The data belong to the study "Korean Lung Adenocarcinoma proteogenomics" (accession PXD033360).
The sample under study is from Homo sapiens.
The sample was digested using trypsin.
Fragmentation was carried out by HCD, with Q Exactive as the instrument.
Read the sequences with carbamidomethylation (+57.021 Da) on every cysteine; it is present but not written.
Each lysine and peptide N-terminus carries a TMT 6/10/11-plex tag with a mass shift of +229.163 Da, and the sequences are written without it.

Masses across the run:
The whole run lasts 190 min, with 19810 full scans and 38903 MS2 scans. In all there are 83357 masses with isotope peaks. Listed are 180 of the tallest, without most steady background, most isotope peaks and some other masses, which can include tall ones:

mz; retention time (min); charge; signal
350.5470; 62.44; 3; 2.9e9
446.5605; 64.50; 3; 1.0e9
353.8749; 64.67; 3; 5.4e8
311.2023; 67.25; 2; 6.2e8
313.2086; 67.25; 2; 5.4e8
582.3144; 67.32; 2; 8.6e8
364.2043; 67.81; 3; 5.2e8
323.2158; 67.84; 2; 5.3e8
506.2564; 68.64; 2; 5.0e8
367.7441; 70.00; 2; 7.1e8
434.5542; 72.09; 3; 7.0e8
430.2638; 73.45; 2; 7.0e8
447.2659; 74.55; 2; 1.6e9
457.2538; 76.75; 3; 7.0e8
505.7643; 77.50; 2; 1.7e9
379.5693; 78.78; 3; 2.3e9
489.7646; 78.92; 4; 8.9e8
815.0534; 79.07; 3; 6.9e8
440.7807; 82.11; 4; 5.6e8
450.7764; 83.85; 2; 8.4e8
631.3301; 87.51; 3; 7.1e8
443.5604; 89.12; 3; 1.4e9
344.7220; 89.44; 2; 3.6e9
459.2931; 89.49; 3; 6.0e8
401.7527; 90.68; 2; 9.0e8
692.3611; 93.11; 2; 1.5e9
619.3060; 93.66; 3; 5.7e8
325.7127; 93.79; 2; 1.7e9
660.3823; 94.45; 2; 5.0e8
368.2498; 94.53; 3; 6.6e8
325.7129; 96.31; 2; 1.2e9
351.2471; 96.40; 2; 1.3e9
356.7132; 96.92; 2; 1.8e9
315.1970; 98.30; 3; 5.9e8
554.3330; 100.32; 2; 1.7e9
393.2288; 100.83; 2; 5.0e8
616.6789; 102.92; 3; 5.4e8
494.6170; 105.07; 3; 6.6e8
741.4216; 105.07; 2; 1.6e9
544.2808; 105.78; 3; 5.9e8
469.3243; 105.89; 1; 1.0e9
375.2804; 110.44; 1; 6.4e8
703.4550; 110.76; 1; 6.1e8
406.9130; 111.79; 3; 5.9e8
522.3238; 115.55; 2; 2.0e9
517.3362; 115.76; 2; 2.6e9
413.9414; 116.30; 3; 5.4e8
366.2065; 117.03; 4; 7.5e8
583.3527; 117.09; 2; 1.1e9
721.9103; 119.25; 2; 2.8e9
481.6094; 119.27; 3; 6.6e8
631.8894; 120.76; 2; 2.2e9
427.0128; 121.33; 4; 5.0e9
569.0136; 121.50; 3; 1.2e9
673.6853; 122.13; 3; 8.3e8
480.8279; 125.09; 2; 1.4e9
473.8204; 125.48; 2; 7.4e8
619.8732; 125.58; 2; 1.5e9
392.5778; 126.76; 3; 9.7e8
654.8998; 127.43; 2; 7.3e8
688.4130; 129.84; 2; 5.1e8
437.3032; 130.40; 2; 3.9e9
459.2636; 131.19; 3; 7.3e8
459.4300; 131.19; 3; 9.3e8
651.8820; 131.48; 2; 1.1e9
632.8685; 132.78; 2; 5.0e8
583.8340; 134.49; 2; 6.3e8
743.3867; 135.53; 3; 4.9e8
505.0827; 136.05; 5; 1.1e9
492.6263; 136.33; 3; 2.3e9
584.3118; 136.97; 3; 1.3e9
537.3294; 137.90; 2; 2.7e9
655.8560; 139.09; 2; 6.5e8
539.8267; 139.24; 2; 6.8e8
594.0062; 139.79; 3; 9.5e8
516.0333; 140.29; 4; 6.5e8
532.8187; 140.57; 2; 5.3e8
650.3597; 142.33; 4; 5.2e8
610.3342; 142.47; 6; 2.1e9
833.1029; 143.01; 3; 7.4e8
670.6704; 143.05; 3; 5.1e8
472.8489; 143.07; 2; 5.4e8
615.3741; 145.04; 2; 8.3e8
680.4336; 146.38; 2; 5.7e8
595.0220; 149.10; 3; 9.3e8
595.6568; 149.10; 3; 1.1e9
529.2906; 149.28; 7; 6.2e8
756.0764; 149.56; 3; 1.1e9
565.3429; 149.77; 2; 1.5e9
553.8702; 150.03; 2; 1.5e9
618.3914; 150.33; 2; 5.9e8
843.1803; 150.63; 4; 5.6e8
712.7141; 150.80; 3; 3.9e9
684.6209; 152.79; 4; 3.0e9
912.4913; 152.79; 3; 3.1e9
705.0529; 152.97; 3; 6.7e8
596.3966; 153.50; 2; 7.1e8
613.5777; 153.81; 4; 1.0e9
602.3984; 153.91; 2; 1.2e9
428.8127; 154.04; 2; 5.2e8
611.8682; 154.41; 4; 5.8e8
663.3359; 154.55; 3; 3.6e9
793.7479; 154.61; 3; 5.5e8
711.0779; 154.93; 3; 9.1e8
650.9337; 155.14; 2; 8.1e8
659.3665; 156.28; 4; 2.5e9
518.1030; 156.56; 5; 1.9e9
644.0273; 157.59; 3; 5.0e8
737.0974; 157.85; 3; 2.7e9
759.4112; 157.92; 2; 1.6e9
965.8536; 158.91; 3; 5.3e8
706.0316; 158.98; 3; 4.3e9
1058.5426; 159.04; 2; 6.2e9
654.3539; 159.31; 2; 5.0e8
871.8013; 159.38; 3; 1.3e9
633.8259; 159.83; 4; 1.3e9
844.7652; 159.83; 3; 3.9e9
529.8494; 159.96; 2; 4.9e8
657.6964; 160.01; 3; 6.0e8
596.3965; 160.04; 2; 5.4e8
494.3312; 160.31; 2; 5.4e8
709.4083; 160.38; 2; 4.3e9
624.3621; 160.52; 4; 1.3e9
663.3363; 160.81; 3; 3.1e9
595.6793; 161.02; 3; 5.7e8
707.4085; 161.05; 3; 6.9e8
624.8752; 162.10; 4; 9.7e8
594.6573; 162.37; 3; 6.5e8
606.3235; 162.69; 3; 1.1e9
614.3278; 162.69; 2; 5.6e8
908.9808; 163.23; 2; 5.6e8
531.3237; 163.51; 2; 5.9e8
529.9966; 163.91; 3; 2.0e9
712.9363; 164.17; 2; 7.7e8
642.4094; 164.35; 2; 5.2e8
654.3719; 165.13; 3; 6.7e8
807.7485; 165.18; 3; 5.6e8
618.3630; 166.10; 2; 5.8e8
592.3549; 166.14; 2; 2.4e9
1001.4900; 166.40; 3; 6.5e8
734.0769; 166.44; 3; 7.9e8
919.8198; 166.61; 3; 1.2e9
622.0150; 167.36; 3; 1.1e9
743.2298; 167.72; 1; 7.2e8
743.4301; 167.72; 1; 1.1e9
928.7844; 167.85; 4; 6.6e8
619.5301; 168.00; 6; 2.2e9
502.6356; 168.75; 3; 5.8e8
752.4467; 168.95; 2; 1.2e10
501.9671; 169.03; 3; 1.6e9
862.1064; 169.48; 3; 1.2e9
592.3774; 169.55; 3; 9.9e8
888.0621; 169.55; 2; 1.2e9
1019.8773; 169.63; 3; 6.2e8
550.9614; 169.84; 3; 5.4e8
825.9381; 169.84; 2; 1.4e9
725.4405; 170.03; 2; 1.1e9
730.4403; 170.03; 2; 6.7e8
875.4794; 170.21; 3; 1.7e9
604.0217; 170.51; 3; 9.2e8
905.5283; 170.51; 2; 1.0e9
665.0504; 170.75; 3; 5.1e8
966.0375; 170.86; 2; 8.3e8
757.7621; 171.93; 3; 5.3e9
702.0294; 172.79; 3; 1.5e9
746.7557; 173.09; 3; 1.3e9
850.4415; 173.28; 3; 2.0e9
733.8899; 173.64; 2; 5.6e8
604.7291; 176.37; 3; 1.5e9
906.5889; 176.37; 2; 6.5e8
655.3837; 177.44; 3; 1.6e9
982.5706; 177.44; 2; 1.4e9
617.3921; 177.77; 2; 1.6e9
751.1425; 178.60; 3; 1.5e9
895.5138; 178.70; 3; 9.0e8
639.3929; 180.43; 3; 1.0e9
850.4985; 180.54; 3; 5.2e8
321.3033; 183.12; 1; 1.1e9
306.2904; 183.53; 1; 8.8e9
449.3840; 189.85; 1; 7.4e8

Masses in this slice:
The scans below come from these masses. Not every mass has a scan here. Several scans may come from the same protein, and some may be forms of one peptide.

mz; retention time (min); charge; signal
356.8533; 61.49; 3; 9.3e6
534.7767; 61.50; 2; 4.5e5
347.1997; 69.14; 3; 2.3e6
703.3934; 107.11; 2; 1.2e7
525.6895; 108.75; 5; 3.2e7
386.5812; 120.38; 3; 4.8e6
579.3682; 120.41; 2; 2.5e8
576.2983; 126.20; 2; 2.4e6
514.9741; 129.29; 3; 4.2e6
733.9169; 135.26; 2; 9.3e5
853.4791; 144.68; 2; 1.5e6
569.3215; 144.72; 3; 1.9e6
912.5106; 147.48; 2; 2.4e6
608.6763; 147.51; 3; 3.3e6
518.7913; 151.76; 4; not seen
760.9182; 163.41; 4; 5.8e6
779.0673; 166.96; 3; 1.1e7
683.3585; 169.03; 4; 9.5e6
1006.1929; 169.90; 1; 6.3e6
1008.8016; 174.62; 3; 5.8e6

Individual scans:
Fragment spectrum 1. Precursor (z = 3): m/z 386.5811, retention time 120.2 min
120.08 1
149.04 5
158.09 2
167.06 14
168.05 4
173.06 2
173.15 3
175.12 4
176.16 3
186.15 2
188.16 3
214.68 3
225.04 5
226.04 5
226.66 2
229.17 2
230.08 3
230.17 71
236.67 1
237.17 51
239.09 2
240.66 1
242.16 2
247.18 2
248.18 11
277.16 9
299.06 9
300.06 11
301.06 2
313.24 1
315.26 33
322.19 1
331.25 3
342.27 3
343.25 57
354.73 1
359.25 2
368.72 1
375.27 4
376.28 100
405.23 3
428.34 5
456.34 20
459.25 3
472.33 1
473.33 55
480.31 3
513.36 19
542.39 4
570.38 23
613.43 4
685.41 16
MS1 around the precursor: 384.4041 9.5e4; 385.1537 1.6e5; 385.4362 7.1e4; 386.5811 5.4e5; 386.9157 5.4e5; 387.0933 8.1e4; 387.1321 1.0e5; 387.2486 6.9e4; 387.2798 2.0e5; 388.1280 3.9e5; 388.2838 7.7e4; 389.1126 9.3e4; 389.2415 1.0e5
Leading candidate: IIGGDPK
Confidence in the match: secure
Ions assigned: 376.28: y1+ | 230.17: intact tag | 343.25: b1+ | 473.33: y2+ | 237.17: y2++ | 315.26: a1+ | 570.38: b4+ | 456.34: b2+ | 513.36: b3+ | 685.41: b5+ | 428.34: a2+ | 542.39: a4+ | 230.08: internal GGD | 359.25: y1-NH3+ | 173.06: internal GD

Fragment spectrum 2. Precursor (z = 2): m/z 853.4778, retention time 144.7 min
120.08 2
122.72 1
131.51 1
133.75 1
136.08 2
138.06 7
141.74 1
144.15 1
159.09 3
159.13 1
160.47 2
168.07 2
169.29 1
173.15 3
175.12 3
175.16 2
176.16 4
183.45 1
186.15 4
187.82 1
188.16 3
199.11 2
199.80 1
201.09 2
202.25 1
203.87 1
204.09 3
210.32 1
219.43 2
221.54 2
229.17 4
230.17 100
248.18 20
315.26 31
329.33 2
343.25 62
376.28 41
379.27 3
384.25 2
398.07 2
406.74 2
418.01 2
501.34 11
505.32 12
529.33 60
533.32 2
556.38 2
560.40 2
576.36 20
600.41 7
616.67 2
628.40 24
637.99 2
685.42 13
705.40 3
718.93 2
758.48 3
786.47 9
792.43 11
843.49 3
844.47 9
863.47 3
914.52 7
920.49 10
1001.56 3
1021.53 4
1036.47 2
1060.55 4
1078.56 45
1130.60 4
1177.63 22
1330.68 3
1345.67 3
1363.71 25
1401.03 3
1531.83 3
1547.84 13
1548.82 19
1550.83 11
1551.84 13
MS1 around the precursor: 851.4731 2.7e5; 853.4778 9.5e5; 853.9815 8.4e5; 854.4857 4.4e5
Leading candidate: LWVGTGASEAEK
Confidence in the match: secure
Ions assigned: 230.17: intact tag | 343.25: b1+ | 529.33: b2+ | 1078.56: y9+ | 376.28: y1+ | 315.26: a1+ | 1363.71: y11+ | 628.40: b3+ | 1177.63: y10+ | 576.36: y3+ | 685.42: b4+ | 505.32: y2+ | 501.34: a2+ | 792.43: y5+ | 920.49: y7+ | 786.47: b5+ | 844.47: prec-H2O++ | 600.41: a3+ | 914.52: b7+ | 1021.53: y8+ | 1060.55: y9-H2O+ | 1130.60: b9+ | 758.48: a5+ | 705.40: y4+ | 1001.56: b8+ | 863.47: y6+ | 843.49: b6+ | 1330.68: b11+ | 159.09: W immonium | 201.09: internal EA

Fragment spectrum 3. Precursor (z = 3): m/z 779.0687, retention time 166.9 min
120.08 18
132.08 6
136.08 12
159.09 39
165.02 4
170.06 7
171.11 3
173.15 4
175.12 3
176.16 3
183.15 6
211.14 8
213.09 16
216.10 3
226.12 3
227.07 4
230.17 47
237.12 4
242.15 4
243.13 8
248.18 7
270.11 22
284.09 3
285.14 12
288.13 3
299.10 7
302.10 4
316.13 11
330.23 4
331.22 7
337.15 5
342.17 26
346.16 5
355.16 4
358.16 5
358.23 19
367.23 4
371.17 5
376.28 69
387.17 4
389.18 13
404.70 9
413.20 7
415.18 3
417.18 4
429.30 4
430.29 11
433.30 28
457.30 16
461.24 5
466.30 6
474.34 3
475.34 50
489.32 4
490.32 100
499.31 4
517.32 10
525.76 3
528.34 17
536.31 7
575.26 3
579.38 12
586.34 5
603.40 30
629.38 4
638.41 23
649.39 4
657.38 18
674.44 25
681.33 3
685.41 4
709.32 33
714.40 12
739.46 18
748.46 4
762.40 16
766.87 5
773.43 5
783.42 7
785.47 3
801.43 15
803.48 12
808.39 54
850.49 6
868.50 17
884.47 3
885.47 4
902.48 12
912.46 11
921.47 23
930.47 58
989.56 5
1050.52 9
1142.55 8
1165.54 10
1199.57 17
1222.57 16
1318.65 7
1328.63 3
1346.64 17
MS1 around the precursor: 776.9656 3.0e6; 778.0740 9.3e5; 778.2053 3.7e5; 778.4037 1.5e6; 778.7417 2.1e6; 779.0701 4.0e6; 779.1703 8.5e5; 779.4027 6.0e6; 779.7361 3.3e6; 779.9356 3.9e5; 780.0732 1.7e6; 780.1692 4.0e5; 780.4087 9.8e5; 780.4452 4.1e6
Leading candidate: QVAEGSEPDGFWEALGGK
Confidence in the match: secure
Ions assigned: 490.32: y3+ | 376.28: y1+ | 930.47: b7+ | 230.17: intact tag | 159.09: W immonium | 603.40: y4+ | 433.30: y2+ | 674.44: y5+ | 270.11: internal PDG | 358.23: b1+ | 120.08: F immonium | 657.38: b4+ | 1346.64: b11+ | 1199.57: b10+ | 528.34: b3+ | 457.30: b2+ | 213.09: internal PD | 801.43: b6+ | 714.40: b5+ | 902.48: a7+ | 803.48: y6+ | 912.46: b7-H2O+ | 316.13: internal WE | 1142.55: b9+ | 783.42: b6-H2O+ | 1318.65: a11+ | 773.43: a6+ | 989.56: y7+ | 417.18: internal PDGF | 387.17: internal WEA | 242.15: internal ALG | 429.30: a2+ | 330.23: a1+ | 629.38: a4+ | 288.13: internal WE-CO | 1328.63: b11-H2O+ | 171.11: internal VA | 785.47: y6-H2O+

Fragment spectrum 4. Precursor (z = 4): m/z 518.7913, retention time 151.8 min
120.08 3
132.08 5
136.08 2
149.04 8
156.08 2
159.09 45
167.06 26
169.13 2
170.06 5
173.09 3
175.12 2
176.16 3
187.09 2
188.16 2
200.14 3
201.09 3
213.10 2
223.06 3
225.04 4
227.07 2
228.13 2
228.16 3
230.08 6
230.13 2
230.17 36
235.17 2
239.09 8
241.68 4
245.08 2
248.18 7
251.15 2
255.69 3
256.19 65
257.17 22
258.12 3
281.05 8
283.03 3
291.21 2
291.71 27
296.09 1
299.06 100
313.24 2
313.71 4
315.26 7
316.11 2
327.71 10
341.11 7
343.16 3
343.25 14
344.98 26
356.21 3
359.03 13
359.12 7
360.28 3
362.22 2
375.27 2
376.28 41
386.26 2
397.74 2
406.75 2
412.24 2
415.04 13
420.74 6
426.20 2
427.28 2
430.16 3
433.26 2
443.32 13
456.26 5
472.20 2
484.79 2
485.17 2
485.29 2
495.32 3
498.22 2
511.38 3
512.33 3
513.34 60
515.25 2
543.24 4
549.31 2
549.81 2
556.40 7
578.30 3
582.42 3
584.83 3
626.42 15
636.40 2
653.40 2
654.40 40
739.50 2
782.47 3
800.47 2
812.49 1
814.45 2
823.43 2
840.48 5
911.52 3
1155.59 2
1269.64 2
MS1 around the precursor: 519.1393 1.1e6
Leading candidate: LM[Oxidation]LDWAEDNLIHK
Confidence in the match: favoured
Alternative assignments: LMLDW[Oxidation]AEDNLIHK - outside chance
Ions assigned (best match): 513.34: y2+ | 159.09: W immonium | 376.28: y1+ | 654.40: b4-CH4SO+ | 230.17: intact tag | 257.17: y2++ | 626.42: y3+ | 343.25: b1+ | 359.12: internal EDN | 315.26: a1+ | 341.11: internal EDN-H2O | 840.48: b5-CH4SO+ | 313.71: y3++ | 584.83: y8++ | 343.16: internal DNL | 495.32: y2-H2O+ | 430.16: internal AEDN | 911.52: b6-CH4SO+ | 316.11: internal AED | 472.20: internal EDNL | 739.50: y4+ | 549.81: y7++ 13C | 549.31: y7++ | 427.28: y5++ | 1155.59: b8-CH4SO+ | 485.29: y6++ 13C | 1269.64: b9-CH4SO+ | 484.79: y6++

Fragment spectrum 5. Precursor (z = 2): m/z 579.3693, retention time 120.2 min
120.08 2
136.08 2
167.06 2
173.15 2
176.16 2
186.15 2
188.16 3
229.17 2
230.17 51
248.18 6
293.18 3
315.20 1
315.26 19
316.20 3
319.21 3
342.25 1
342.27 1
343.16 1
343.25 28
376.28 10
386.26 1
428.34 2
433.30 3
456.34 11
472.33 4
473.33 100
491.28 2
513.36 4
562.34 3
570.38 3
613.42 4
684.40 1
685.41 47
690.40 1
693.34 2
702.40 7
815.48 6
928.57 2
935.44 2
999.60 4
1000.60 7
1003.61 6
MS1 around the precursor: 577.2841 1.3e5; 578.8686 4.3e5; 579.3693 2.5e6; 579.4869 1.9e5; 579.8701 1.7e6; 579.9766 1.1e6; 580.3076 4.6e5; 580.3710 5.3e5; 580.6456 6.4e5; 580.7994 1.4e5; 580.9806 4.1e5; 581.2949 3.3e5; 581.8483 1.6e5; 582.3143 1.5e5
The same neutral mass as scan 1, in a different charge state and at about the same time. Recurring here: scan 1's b1+, b2+, b3+, b4+, b5+, y1+ and y2+.
Leading candidate: IIGGDPK
Confidence in the match: secure
Ions assigned: 473.33: y2+ | 230.17: intact tag | 685.41: b5+ | 343.25: b1+ | 315.26: a1+ | 456.34: b2+ | 376.28: y1+ | 702.40: y5+ | 815.48: y6+ | 513.36: b3+ | 570.38: b4+ | 428.34: a2+ | 343.16: internal IGGD
Further peaks fit a co-eluting peptide: NFSDNQLQEGK, charge 3, m/z 579.98; its peaks: 433.30: y2+ | 491.28: b2+ | 562.34: y3+ | 690.40: y4+ | 693.34: b4+ | 935.44: b6+

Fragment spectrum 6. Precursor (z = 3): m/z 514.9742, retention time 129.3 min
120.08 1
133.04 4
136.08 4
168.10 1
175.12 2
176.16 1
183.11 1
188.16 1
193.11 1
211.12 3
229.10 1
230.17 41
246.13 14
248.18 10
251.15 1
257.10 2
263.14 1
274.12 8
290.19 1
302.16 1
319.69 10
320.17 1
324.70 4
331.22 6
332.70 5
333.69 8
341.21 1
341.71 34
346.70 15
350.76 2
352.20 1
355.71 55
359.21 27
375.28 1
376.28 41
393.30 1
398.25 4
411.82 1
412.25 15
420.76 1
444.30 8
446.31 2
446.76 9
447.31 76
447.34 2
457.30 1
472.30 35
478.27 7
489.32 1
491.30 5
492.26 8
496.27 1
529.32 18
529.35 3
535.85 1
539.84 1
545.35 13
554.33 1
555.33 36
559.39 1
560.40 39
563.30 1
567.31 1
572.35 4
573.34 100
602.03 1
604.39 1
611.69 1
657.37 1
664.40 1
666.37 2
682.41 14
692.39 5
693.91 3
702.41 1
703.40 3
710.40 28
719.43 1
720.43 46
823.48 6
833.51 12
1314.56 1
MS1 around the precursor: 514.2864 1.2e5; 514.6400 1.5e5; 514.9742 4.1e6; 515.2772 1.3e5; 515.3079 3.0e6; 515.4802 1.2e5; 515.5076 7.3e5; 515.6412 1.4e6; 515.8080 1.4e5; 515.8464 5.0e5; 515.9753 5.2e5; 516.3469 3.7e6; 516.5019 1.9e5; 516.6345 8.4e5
Leading candidate: ELTHLCLAK
Confidence in the match: secure
Ions assigned: 573.34: b3+ | 447.31: y2+ | 355.71: b4++ | 720.43: y4+ | 230.17: intact tag | 376.28: y1+ | 560.40: y3+ | 555.33: b3-H2O+ | 472.30: b2+ | 710.40: b4+ | 359.21: b1+ | 412.25: b5++ | 346.70: b4-H2O++ | 246.13: internal LC-CO | 682.41: a4+ | 545.35: a3+ | 833.51: y5+ | 444.30: a2+ | 492.26: b6++ | 274.12: internal LC | 331.22: a1+ | 823.48: b5+ | 692.39: b4-H2O+ | 133.04: C(cam) immonium | 703.40: y4-NH3+ | 352.20: internal LTH | 251.15: internal HL | 702.41: y4-H2O+

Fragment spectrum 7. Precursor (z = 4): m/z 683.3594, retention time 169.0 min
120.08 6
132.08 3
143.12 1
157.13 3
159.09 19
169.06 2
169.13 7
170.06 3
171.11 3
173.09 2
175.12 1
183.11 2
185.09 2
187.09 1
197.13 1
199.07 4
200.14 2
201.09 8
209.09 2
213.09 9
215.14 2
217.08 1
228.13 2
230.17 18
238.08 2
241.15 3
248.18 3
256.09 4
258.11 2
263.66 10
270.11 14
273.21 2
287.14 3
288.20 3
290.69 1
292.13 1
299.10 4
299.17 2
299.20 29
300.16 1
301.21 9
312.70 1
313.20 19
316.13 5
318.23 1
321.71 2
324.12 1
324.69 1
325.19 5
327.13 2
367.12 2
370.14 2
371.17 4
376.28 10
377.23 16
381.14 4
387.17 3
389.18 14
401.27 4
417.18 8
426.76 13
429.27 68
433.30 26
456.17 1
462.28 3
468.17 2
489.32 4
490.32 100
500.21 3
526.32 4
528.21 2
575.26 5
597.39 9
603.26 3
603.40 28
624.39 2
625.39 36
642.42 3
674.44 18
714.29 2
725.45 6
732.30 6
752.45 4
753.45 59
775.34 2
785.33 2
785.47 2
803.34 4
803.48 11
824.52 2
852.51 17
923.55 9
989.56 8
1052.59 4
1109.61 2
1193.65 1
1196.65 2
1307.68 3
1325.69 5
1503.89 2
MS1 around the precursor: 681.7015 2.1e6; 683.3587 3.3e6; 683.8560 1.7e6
Relative to scan 3, this peptide measures about 395.22 Da heavier. The peaks in common include that scan's y1+, y2+, y3+, y4+, y5+, y6+ and y7+. Moved by the same mass: that scan's b1+ to 753.45 (b5+ here), b2+ to 852.51 (b6+ here), b3+ to 923.55 (b7+ here), b4+ to 1052.59 (b8+ here), b5+ to 1109.61 (b9+ here).
Leading candidate: AQPVQVAEGSEPDGFWEALGGK
Confidence in the match: secure
Ions assigned: 490.32: y3+ | 429.27: b2+ | 753.45: b5+ | 625.39: b4+ | 603.40: y4+ | 433.30: y2+ | 159.09: W immonium | 674.44: y5+ | 230.17: intact tag | 852.51: b6+ | 270.11: internal PDG | 803.48: y6+ | 376.28: y1+ | 923.55: b7+ | 301.21: b1+ | 213.09: internal PD | 597.39: a4+ | 201.09: internal AE | 989.56: y7+ | 417.18: internal PDGF | 169.13: internal PV-CO | 120.08: F immonium | 725.45: a5+ | 732.30: internal PDGFWE | 1325.69: b11+ | 316.13: internal WE | 325.19: internal QPV | 1052.59: b8+ | 199.07: internal SE-H2O | 526.32: b3+ | 401.27: a2+ | 387.17: internal WEA | 171.11: internal VA | 1307.68: b11-H2O+ | 603.26: internal PDGFW | 273.21: a1+ | 824.52: a6+ | 258.11: internal AEG | 173.09: internal AE-CO | 1109.61: b9+ | 228.13: internal VQ | 785.47: y6-H2O+ | 185.09: internal PD-CO | 200.14: internal VQ-CO | 299.17: internal QVA | 1196.65: b10+ | 300.16: internal VAE | 217.08: internal SE | 197.13: internal PV | 1193.65: y9+ | 143.12: internal VA-CO

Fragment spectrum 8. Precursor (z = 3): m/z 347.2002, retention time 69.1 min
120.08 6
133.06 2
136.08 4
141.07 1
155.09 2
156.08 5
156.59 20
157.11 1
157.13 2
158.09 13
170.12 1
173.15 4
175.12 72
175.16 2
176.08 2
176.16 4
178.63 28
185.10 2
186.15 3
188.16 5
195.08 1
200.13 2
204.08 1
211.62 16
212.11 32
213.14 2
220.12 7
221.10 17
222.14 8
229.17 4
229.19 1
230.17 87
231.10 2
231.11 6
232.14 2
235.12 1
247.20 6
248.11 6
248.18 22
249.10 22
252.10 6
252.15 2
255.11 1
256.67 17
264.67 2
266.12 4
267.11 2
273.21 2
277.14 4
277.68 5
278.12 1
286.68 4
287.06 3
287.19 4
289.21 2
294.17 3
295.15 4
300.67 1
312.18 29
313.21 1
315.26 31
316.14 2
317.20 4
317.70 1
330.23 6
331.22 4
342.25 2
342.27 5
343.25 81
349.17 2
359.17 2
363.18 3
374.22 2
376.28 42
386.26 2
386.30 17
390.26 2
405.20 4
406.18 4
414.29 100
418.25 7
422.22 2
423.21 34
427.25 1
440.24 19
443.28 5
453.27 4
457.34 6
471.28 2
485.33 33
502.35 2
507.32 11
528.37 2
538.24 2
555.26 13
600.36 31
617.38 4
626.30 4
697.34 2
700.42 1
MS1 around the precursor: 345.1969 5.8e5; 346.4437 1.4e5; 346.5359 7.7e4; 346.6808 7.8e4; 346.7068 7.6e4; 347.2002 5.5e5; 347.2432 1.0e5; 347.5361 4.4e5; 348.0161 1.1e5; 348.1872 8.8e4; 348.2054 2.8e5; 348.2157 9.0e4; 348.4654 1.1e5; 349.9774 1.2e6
Leading candidate: LAADQHR
Confidence in the match: secure
Ions assigned: 414.29: b2+ | 230.17: intact tag | 343.25: b1+ | 175.12: y1+ | 423.21: y3-NH3+ | 485.33: b3+ | 212.11: y3-NH3++ | 600.36: b4+ | 315.26: a1+ | 312.18: y2+ | 156.59: y2++ | 440.24: y3+ | 386.30: a2+ | 158.09: y1-NH3+ | 555.26: y4+ | 457.34: a3+ | 295.15: y2-NH3+ | 266.12: internal QH | 626.30: y5+ | 294.17: y2-H2O+ | 697.34: y6+ | 538.24: y4-NH3+ | 422.22: y3-H2O+ | 349.17: y6++ | 157.11: y1-H2O+

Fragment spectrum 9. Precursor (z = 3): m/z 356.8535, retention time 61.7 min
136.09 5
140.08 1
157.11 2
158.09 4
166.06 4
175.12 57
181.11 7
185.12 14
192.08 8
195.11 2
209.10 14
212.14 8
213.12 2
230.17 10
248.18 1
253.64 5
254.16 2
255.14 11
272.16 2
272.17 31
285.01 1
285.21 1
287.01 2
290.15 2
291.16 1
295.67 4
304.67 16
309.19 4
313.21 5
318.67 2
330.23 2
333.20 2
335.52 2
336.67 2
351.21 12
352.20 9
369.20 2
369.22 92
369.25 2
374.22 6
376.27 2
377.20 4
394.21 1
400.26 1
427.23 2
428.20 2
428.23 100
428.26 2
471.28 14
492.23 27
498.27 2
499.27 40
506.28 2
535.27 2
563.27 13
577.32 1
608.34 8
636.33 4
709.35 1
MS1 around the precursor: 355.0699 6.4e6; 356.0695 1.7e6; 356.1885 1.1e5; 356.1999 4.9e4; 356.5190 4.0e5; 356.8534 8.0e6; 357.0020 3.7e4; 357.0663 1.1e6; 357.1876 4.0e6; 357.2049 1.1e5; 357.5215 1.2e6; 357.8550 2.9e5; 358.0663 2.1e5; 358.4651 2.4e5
Leading candidate: M[Oxidation]DAHPPR
Confidence in the match: secure
Ions assigned: 428.23: b2-CH4SO+ | 369.22: y3+ | 175.12: y1+ | 499.27: b3-CH4SO+ | 272.17: y2+ | 492.23: b2+ | 185.12: y3++ | 209.10: internal AH | 563.27: b3+ | 351.21: y3-H2O+ | 255.14: y2-NH3+ | 230.17: intact tag | 352.20: y3-NH3+ | 181.11: internal AH-CO | 253.64: y4++ | 158.09: y1-NH3+ | 377.20: b1+ | 636.33: b4-CH4SO+ | 335.52: prec-CH4SO+++ | 535.27: a3+ | 254.16: y2-H2O+ | 157.11: y1-H2O+ | 195.11: internal PP | 506.28: y4+ | 577.32: y5+

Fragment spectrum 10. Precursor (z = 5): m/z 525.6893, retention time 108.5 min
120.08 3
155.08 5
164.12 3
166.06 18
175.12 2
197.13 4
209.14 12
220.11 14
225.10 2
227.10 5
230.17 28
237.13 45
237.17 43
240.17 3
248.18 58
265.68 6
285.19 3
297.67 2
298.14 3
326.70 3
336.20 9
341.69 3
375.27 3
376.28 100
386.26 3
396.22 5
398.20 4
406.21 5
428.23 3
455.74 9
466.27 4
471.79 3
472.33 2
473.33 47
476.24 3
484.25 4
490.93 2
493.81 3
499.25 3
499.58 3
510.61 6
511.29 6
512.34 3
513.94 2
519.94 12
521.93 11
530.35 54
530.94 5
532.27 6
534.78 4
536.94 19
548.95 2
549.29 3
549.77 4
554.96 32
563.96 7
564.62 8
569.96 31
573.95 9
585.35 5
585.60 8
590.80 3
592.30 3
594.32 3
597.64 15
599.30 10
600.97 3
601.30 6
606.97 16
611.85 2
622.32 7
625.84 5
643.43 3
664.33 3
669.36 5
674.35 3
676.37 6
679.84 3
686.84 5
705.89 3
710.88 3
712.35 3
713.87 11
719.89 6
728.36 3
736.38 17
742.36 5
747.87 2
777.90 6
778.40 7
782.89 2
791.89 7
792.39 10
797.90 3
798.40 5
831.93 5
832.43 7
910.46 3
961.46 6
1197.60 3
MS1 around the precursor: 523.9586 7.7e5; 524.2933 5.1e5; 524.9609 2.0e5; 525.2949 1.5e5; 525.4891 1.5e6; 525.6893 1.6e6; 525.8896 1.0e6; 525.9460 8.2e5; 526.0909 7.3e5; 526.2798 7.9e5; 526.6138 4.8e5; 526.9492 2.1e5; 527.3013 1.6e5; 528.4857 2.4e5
Leading candidate: VHVSEEGTEPEAM[Oxidation]LQVLGPK
Confidence in the match: probable
Ions assigned: 376.28: y1+ | 530.35: y3+ | 473.33: y2+ | 237.17: y2++ | 230.17: intact tag | 599.30: b9++ | 455.74: b6++ | 265.68: y3++ | 484.25: b7++ | 534.78: b8++ | 643.43: y4+ | 298.14: internal PEA | 712.35: b11++ | 1197.60: b9+ | 512.34: y3-H2O+ | 326.70: b4++ | 747.87: b12++

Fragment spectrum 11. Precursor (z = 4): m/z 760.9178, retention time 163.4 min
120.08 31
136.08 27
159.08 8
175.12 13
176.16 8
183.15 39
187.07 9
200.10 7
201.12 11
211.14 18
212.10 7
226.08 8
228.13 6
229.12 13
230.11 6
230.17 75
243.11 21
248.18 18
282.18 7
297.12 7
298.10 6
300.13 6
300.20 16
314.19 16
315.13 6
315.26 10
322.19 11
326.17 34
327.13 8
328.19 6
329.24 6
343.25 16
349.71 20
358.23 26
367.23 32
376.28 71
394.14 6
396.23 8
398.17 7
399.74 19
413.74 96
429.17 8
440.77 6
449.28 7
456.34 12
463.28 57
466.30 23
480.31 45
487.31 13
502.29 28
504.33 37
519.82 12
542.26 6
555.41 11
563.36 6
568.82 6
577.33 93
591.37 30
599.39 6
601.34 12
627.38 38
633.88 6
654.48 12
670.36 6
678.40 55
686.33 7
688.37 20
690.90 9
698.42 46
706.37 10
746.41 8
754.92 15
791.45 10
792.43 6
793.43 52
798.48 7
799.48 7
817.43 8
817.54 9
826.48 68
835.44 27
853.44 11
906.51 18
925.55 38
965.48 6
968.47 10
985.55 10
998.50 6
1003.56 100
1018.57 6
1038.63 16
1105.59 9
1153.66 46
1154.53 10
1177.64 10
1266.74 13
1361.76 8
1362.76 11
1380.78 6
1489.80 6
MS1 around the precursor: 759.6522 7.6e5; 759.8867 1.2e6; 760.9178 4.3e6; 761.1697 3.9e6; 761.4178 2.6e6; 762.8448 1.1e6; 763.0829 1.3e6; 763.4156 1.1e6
Leading candidate: HLFAQVLDINQADAGTLPLDSSQK picked at isotope +1
Confidence in the match: secure
Ions assigned: 1003.56: y7+ | 413.74: b5++ | 577.33: b8++ | 230.17: intact tag | 376.28: y1+ | 826.48: b5+ | 463.28: b6++ | 678.40: y4+ | 793.43: y5+ | 1153.66: b8+ | 698.42: b4+ | 480.31: b2+ | 183.15: internal LP-CO | 627.38: b3+ | 925.55: b6+ | 504.33: y2+ | 326.17: internal PLD | 367.23: b1+ | 120.08: F immonium | 591.37: y3+ | 502.29: y7++ | 243.11: internal NQ | 349.71: b4++ | 211.14: internal LP | 906.51: y6+ | 314.19: b3++ | 1038.63: b7+ | 754.92: b11++ | 1266.74: b9+ | 229.12: internal LD | 487.31: y2-NH3+ | 519.82: b7++ | 201.12: internal LD-CO | 985.55: y7-H2O+ | 187.07: internal AD | 690.90: b10++ | 746.41: b11-NH3++ | 159.08: internal GT | 429.17: internal NQAD | 799.48: a5+ 13C | 200.10: internal AQ | 798.48: a5+ | 212.10: internal AGT-H2O | 1380.78: b10+ | 568.82: b8-NH3++ | 315.13: internal QAD | 328.19: internal VLD | 230.11: internal AGT | 228.13: internal QV | 599.39: a3+ | 633.88: b9++

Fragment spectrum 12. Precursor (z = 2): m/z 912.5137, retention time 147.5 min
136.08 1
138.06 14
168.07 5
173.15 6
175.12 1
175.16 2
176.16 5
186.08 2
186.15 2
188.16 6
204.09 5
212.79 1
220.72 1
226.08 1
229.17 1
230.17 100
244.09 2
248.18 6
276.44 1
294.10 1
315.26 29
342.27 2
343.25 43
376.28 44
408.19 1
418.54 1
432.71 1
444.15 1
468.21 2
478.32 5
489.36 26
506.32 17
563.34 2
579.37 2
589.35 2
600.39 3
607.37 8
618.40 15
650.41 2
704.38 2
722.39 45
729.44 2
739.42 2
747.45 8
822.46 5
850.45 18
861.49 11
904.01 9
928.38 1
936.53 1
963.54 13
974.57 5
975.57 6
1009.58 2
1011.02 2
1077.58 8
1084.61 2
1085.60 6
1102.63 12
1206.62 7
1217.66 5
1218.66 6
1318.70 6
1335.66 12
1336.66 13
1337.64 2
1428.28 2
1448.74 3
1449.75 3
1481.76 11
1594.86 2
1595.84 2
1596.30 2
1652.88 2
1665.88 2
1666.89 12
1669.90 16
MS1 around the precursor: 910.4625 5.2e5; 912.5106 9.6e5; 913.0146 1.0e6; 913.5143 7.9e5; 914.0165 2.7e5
Leading candidate: IYTDQLNEEIK
Confidence in the match: secure
Ions assigned: 230.17: intact tag | 722.39: b4+ | 376.28: y1+ | 343.25: b1+ | 315.26: a1+ | 489.36: y2+ | 850.45: b5+ | 506.32: b2+ | 618.40: y3+ | 963.54: b6+ | 1336.66: b9+ 13C | 1335.66: b9+ | 1102.63: y7+ | 861.49: y5+ | 1481.76: y10+ | 904.01: prec-NH3++ | 1077.58: b7+ | 747.45: y4+ | 607.37: b3+ | 1206.62: b8+ | 1318.70: y9+ | 1085.60: y7-NH3+ | 1218.66: y8+ 13C | 478.32: a2+ | 822.46: a5+ | 1217.66: y8+ | 974.57: y6+ | 1449.75: b10+ 13C | 600.39: y3-H2O+ | 1448.74: b10+ | 579.37: a3+ | 729.44: y4-H2O+ | 1084.61: y7-H2O+ | 704.38: b4-H2O+ | 589.35: b3-H2O+ | 244.09: internal DQ | 136.08: Y immonium

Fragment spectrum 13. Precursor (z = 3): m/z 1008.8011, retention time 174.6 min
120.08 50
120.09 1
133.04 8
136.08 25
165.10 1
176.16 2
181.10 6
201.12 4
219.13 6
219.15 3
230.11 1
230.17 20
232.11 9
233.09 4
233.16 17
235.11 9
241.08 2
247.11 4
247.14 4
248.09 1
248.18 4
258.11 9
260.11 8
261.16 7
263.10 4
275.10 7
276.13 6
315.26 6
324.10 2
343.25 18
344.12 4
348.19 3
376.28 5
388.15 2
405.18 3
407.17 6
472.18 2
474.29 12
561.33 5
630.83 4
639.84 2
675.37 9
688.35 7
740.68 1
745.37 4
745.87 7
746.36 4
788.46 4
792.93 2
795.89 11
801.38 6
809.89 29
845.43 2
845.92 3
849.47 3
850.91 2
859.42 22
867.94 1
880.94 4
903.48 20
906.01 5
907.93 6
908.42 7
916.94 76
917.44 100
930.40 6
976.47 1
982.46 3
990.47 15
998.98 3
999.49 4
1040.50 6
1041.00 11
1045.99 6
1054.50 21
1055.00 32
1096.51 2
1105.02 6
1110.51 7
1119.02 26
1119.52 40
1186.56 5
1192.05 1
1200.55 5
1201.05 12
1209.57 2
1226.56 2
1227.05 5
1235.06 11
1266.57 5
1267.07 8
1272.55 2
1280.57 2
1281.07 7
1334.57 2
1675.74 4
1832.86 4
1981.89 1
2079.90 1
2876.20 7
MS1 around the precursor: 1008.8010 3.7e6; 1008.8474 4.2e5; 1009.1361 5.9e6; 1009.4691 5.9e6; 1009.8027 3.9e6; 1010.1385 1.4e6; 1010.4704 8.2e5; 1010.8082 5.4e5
Leading candidate: LMSNLDSNRDNEVDFQEYCVFLS
Confidence in the match: secure
Ions assigned: 917.44: b14++ 13C | 916.94: b14++ | 120.08: F immonium | 1119.52: b17++ 13C | 1055.00: b16++ 13C | 809.89: b12++ | 1119.02: b17++ | 136.08: Y immonium | 859.42: b13++ | 1054.50: b16++ | 230.17: intact tag | 903.48: b6+ | 343.25: b1+ | 233.16: internal FL-CO | 990.47: b15++ | 1201.05: b18++ 13C | 474.29: b2+ | 675.37: b4+ | 232.11: internal CV-CO | 235.11: internal DF-CO | 258.11: internal QE | 133.04: C(cam) immonium | 260.11: internal CV | 261.16: internal FL | 1110.51: b17-NH3++ | 688.35: b10++ | 745.87: b11++ 13C | 908.42: b14-NH3++ | 315.26: a1+ | 276.13: internal FQ | 907.93: b14-H2O++ | 801.38: b12-NH3++ | 219.13: y2+ | 1045.99: b16-NH3++ | 407.17: internal CVF | 1200.55: b18++ | 561.33: b3+ | 263.10: internal DF | 201.12: y2-H2O+ | 745.37: b11++ | 788.46: b5+ | 630.83: b9++ | 247.14: internal VF | 1832.86: b14+ | 219.15: internal VF-CO | 405.18: internal FQE | 348.19: y3-H2O+ | 324.10: internal YC | 850.91: b13-NH3++ | 1280.57: b19++ | 1192.05: b18-NH3++ | 230.11: internal QE-CO

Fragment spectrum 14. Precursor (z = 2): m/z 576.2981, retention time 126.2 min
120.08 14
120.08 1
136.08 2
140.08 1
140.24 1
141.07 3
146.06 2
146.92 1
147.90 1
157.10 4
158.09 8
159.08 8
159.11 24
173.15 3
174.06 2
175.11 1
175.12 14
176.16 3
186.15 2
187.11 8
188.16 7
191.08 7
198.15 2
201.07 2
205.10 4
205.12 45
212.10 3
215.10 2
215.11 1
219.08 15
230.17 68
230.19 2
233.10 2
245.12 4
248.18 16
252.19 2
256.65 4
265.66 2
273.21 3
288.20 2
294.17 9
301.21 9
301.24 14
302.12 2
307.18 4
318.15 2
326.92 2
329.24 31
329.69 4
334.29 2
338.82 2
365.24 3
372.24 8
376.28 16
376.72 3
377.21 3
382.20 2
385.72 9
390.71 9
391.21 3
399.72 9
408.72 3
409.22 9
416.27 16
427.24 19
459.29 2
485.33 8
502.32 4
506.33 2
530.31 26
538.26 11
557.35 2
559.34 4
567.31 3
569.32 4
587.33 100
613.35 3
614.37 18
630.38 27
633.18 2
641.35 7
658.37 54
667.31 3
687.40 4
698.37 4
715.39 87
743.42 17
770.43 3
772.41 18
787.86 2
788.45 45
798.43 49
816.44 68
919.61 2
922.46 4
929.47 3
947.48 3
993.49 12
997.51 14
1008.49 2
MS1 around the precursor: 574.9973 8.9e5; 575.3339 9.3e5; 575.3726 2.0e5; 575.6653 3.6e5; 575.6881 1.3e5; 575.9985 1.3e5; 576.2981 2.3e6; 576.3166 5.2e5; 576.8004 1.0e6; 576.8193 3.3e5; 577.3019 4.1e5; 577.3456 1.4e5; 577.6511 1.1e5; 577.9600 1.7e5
Leading candidate: VSNGAGTMSV
Confidence in the match: secure
Ions assigned: 587.33: b4+ | 715.39: b6+ | 230.17: intact tag | 816.44: b7+ | 658.37: b5+ | 798.43: b7-H2O+ | 788.45: a7+ | 205.12: y2+ | 329.24: b1+ | 630.38: a5+ | 530.31: b3+ | 416.27: b2+ | 219.08: internal MS | 301.24: a1+ | 187.11: y2-H2O+ | 159.08: internal GT | 191.08: internal MS-CO | 641.35: b5-NH3+ | 559.34: a4+ | 687.40: a6+ | 502.32: a3+ | 569.32: b4-H2O+ | 205.10: internal TM-CO | 698.37: b6-NH3+ | 141.07: internal GT-H2O | 947.48: b8+ | 929.47: b8-H2O+ | 201.07: internal MS-H2O | 318.15: y3-H2O+ | 233.10: internal TM

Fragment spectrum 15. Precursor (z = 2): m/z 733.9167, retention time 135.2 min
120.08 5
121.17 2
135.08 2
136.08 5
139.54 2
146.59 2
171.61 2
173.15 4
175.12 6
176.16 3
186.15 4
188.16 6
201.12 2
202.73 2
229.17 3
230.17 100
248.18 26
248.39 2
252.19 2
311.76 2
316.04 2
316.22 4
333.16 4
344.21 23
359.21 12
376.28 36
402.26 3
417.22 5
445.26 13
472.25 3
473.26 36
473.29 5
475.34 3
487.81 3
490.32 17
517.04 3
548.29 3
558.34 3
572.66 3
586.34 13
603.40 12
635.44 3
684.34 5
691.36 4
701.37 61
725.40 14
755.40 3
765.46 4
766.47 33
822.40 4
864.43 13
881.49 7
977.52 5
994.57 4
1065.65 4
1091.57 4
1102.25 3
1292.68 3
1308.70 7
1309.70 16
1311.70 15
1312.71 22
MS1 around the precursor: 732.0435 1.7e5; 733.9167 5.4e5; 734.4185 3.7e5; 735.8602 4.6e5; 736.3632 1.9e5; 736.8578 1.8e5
Leading candidate: NEIDYLNK
Confidence in the match: secure
Ions assigned: 230.17: intact tag | 701.37: b4+ | 473.26: b2+ | 376.28: y1+ | 766.47: y4+ | 344.21: b1+ | 490.32: y2+ | 725.40: prec-NH3++ | 864.43: b5+ | 445.26: a2+ | 586.34: b3+ | 603.40: y3+ | 881.49: y5+ | 473.29: y2-NH3+ | 136.08: Y immonium | 977.52: b6+ | 684.34: b4-NH3+ | 994.57: y6+ | 1091.57: b7+ | 316.22: a1+ | 558.34: a3+

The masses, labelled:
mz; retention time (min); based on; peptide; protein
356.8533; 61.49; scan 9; M[Oxidation]DAHPPR; GSN
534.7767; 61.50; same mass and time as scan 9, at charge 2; M[Oxidation]DAHPPR; GSN
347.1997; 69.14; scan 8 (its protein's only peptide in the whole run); LAADQHR; THBD (rests on one peptide)
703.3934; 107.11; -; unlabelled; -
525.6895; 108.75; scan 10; VHVSEEGTEPEAM[Oxidation]LQVLGPK; GSN
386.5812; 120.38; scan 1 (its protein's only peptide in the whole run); IIGGDPK; WDR1 (rests on one peptide)
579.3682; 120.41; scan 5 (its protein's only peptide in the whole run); IIGGDPK; WDR1 (rests on one peptide)
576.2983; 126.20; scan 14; VSNGAGTMSV; GSN
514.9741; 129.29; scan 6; ELTHLCLAK; NLRP2
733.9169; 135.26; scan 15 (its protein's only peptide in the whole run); NEIDYLNK; SELP (rests on one peptide)
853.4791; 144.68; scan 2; LWVGTGASEAEK; GSN
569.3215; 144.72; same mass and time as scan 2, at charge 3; LWVGTGASEAEK; GSN
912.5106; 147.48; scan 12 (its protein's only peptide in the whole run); IYTDQLNEEIK; GIMAP7 (rests on one peptide)
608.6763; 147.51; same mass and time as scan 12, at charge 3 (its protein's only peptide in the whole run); IYTDQLNEEIK; GIMAP7 (rests on one peptide)
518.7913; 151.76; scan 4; LM[Oxidation]LDWAEDNLIHK (site uncertain); NLRP2
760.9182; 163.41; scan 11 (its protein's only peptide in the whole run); HLFAQVLDINQADAGTLPLDSSQK picked at isotope +1; DUOX2 (rests on one peptide)
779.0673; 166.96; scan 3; QVAEGSEPDGFWEALGGK; GSN
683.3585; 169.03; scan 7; AQPVQVAEGSEPDGFWEALGGK; GSN
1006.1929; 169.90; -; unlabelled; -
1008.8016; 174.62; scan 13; LMSNLDSNRDNEVDFQEYCVFLS; S100A4

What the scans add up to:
- Scans 2, 3, 7, 9, 10 and 14: 6 peptides of Gelsolin (GSN, P06396). These scans cover residues 258-277, 303-312, 604-615, 627-648 and 662-668 of its 782 residues.
- Scans 4 and 6: 2 peptides of NACHT, LRR and PYD domains-containing protein 2 (NLRP2, Q9NX02). These scans cover residues 226-238 and 869-877 of its 1062 residues.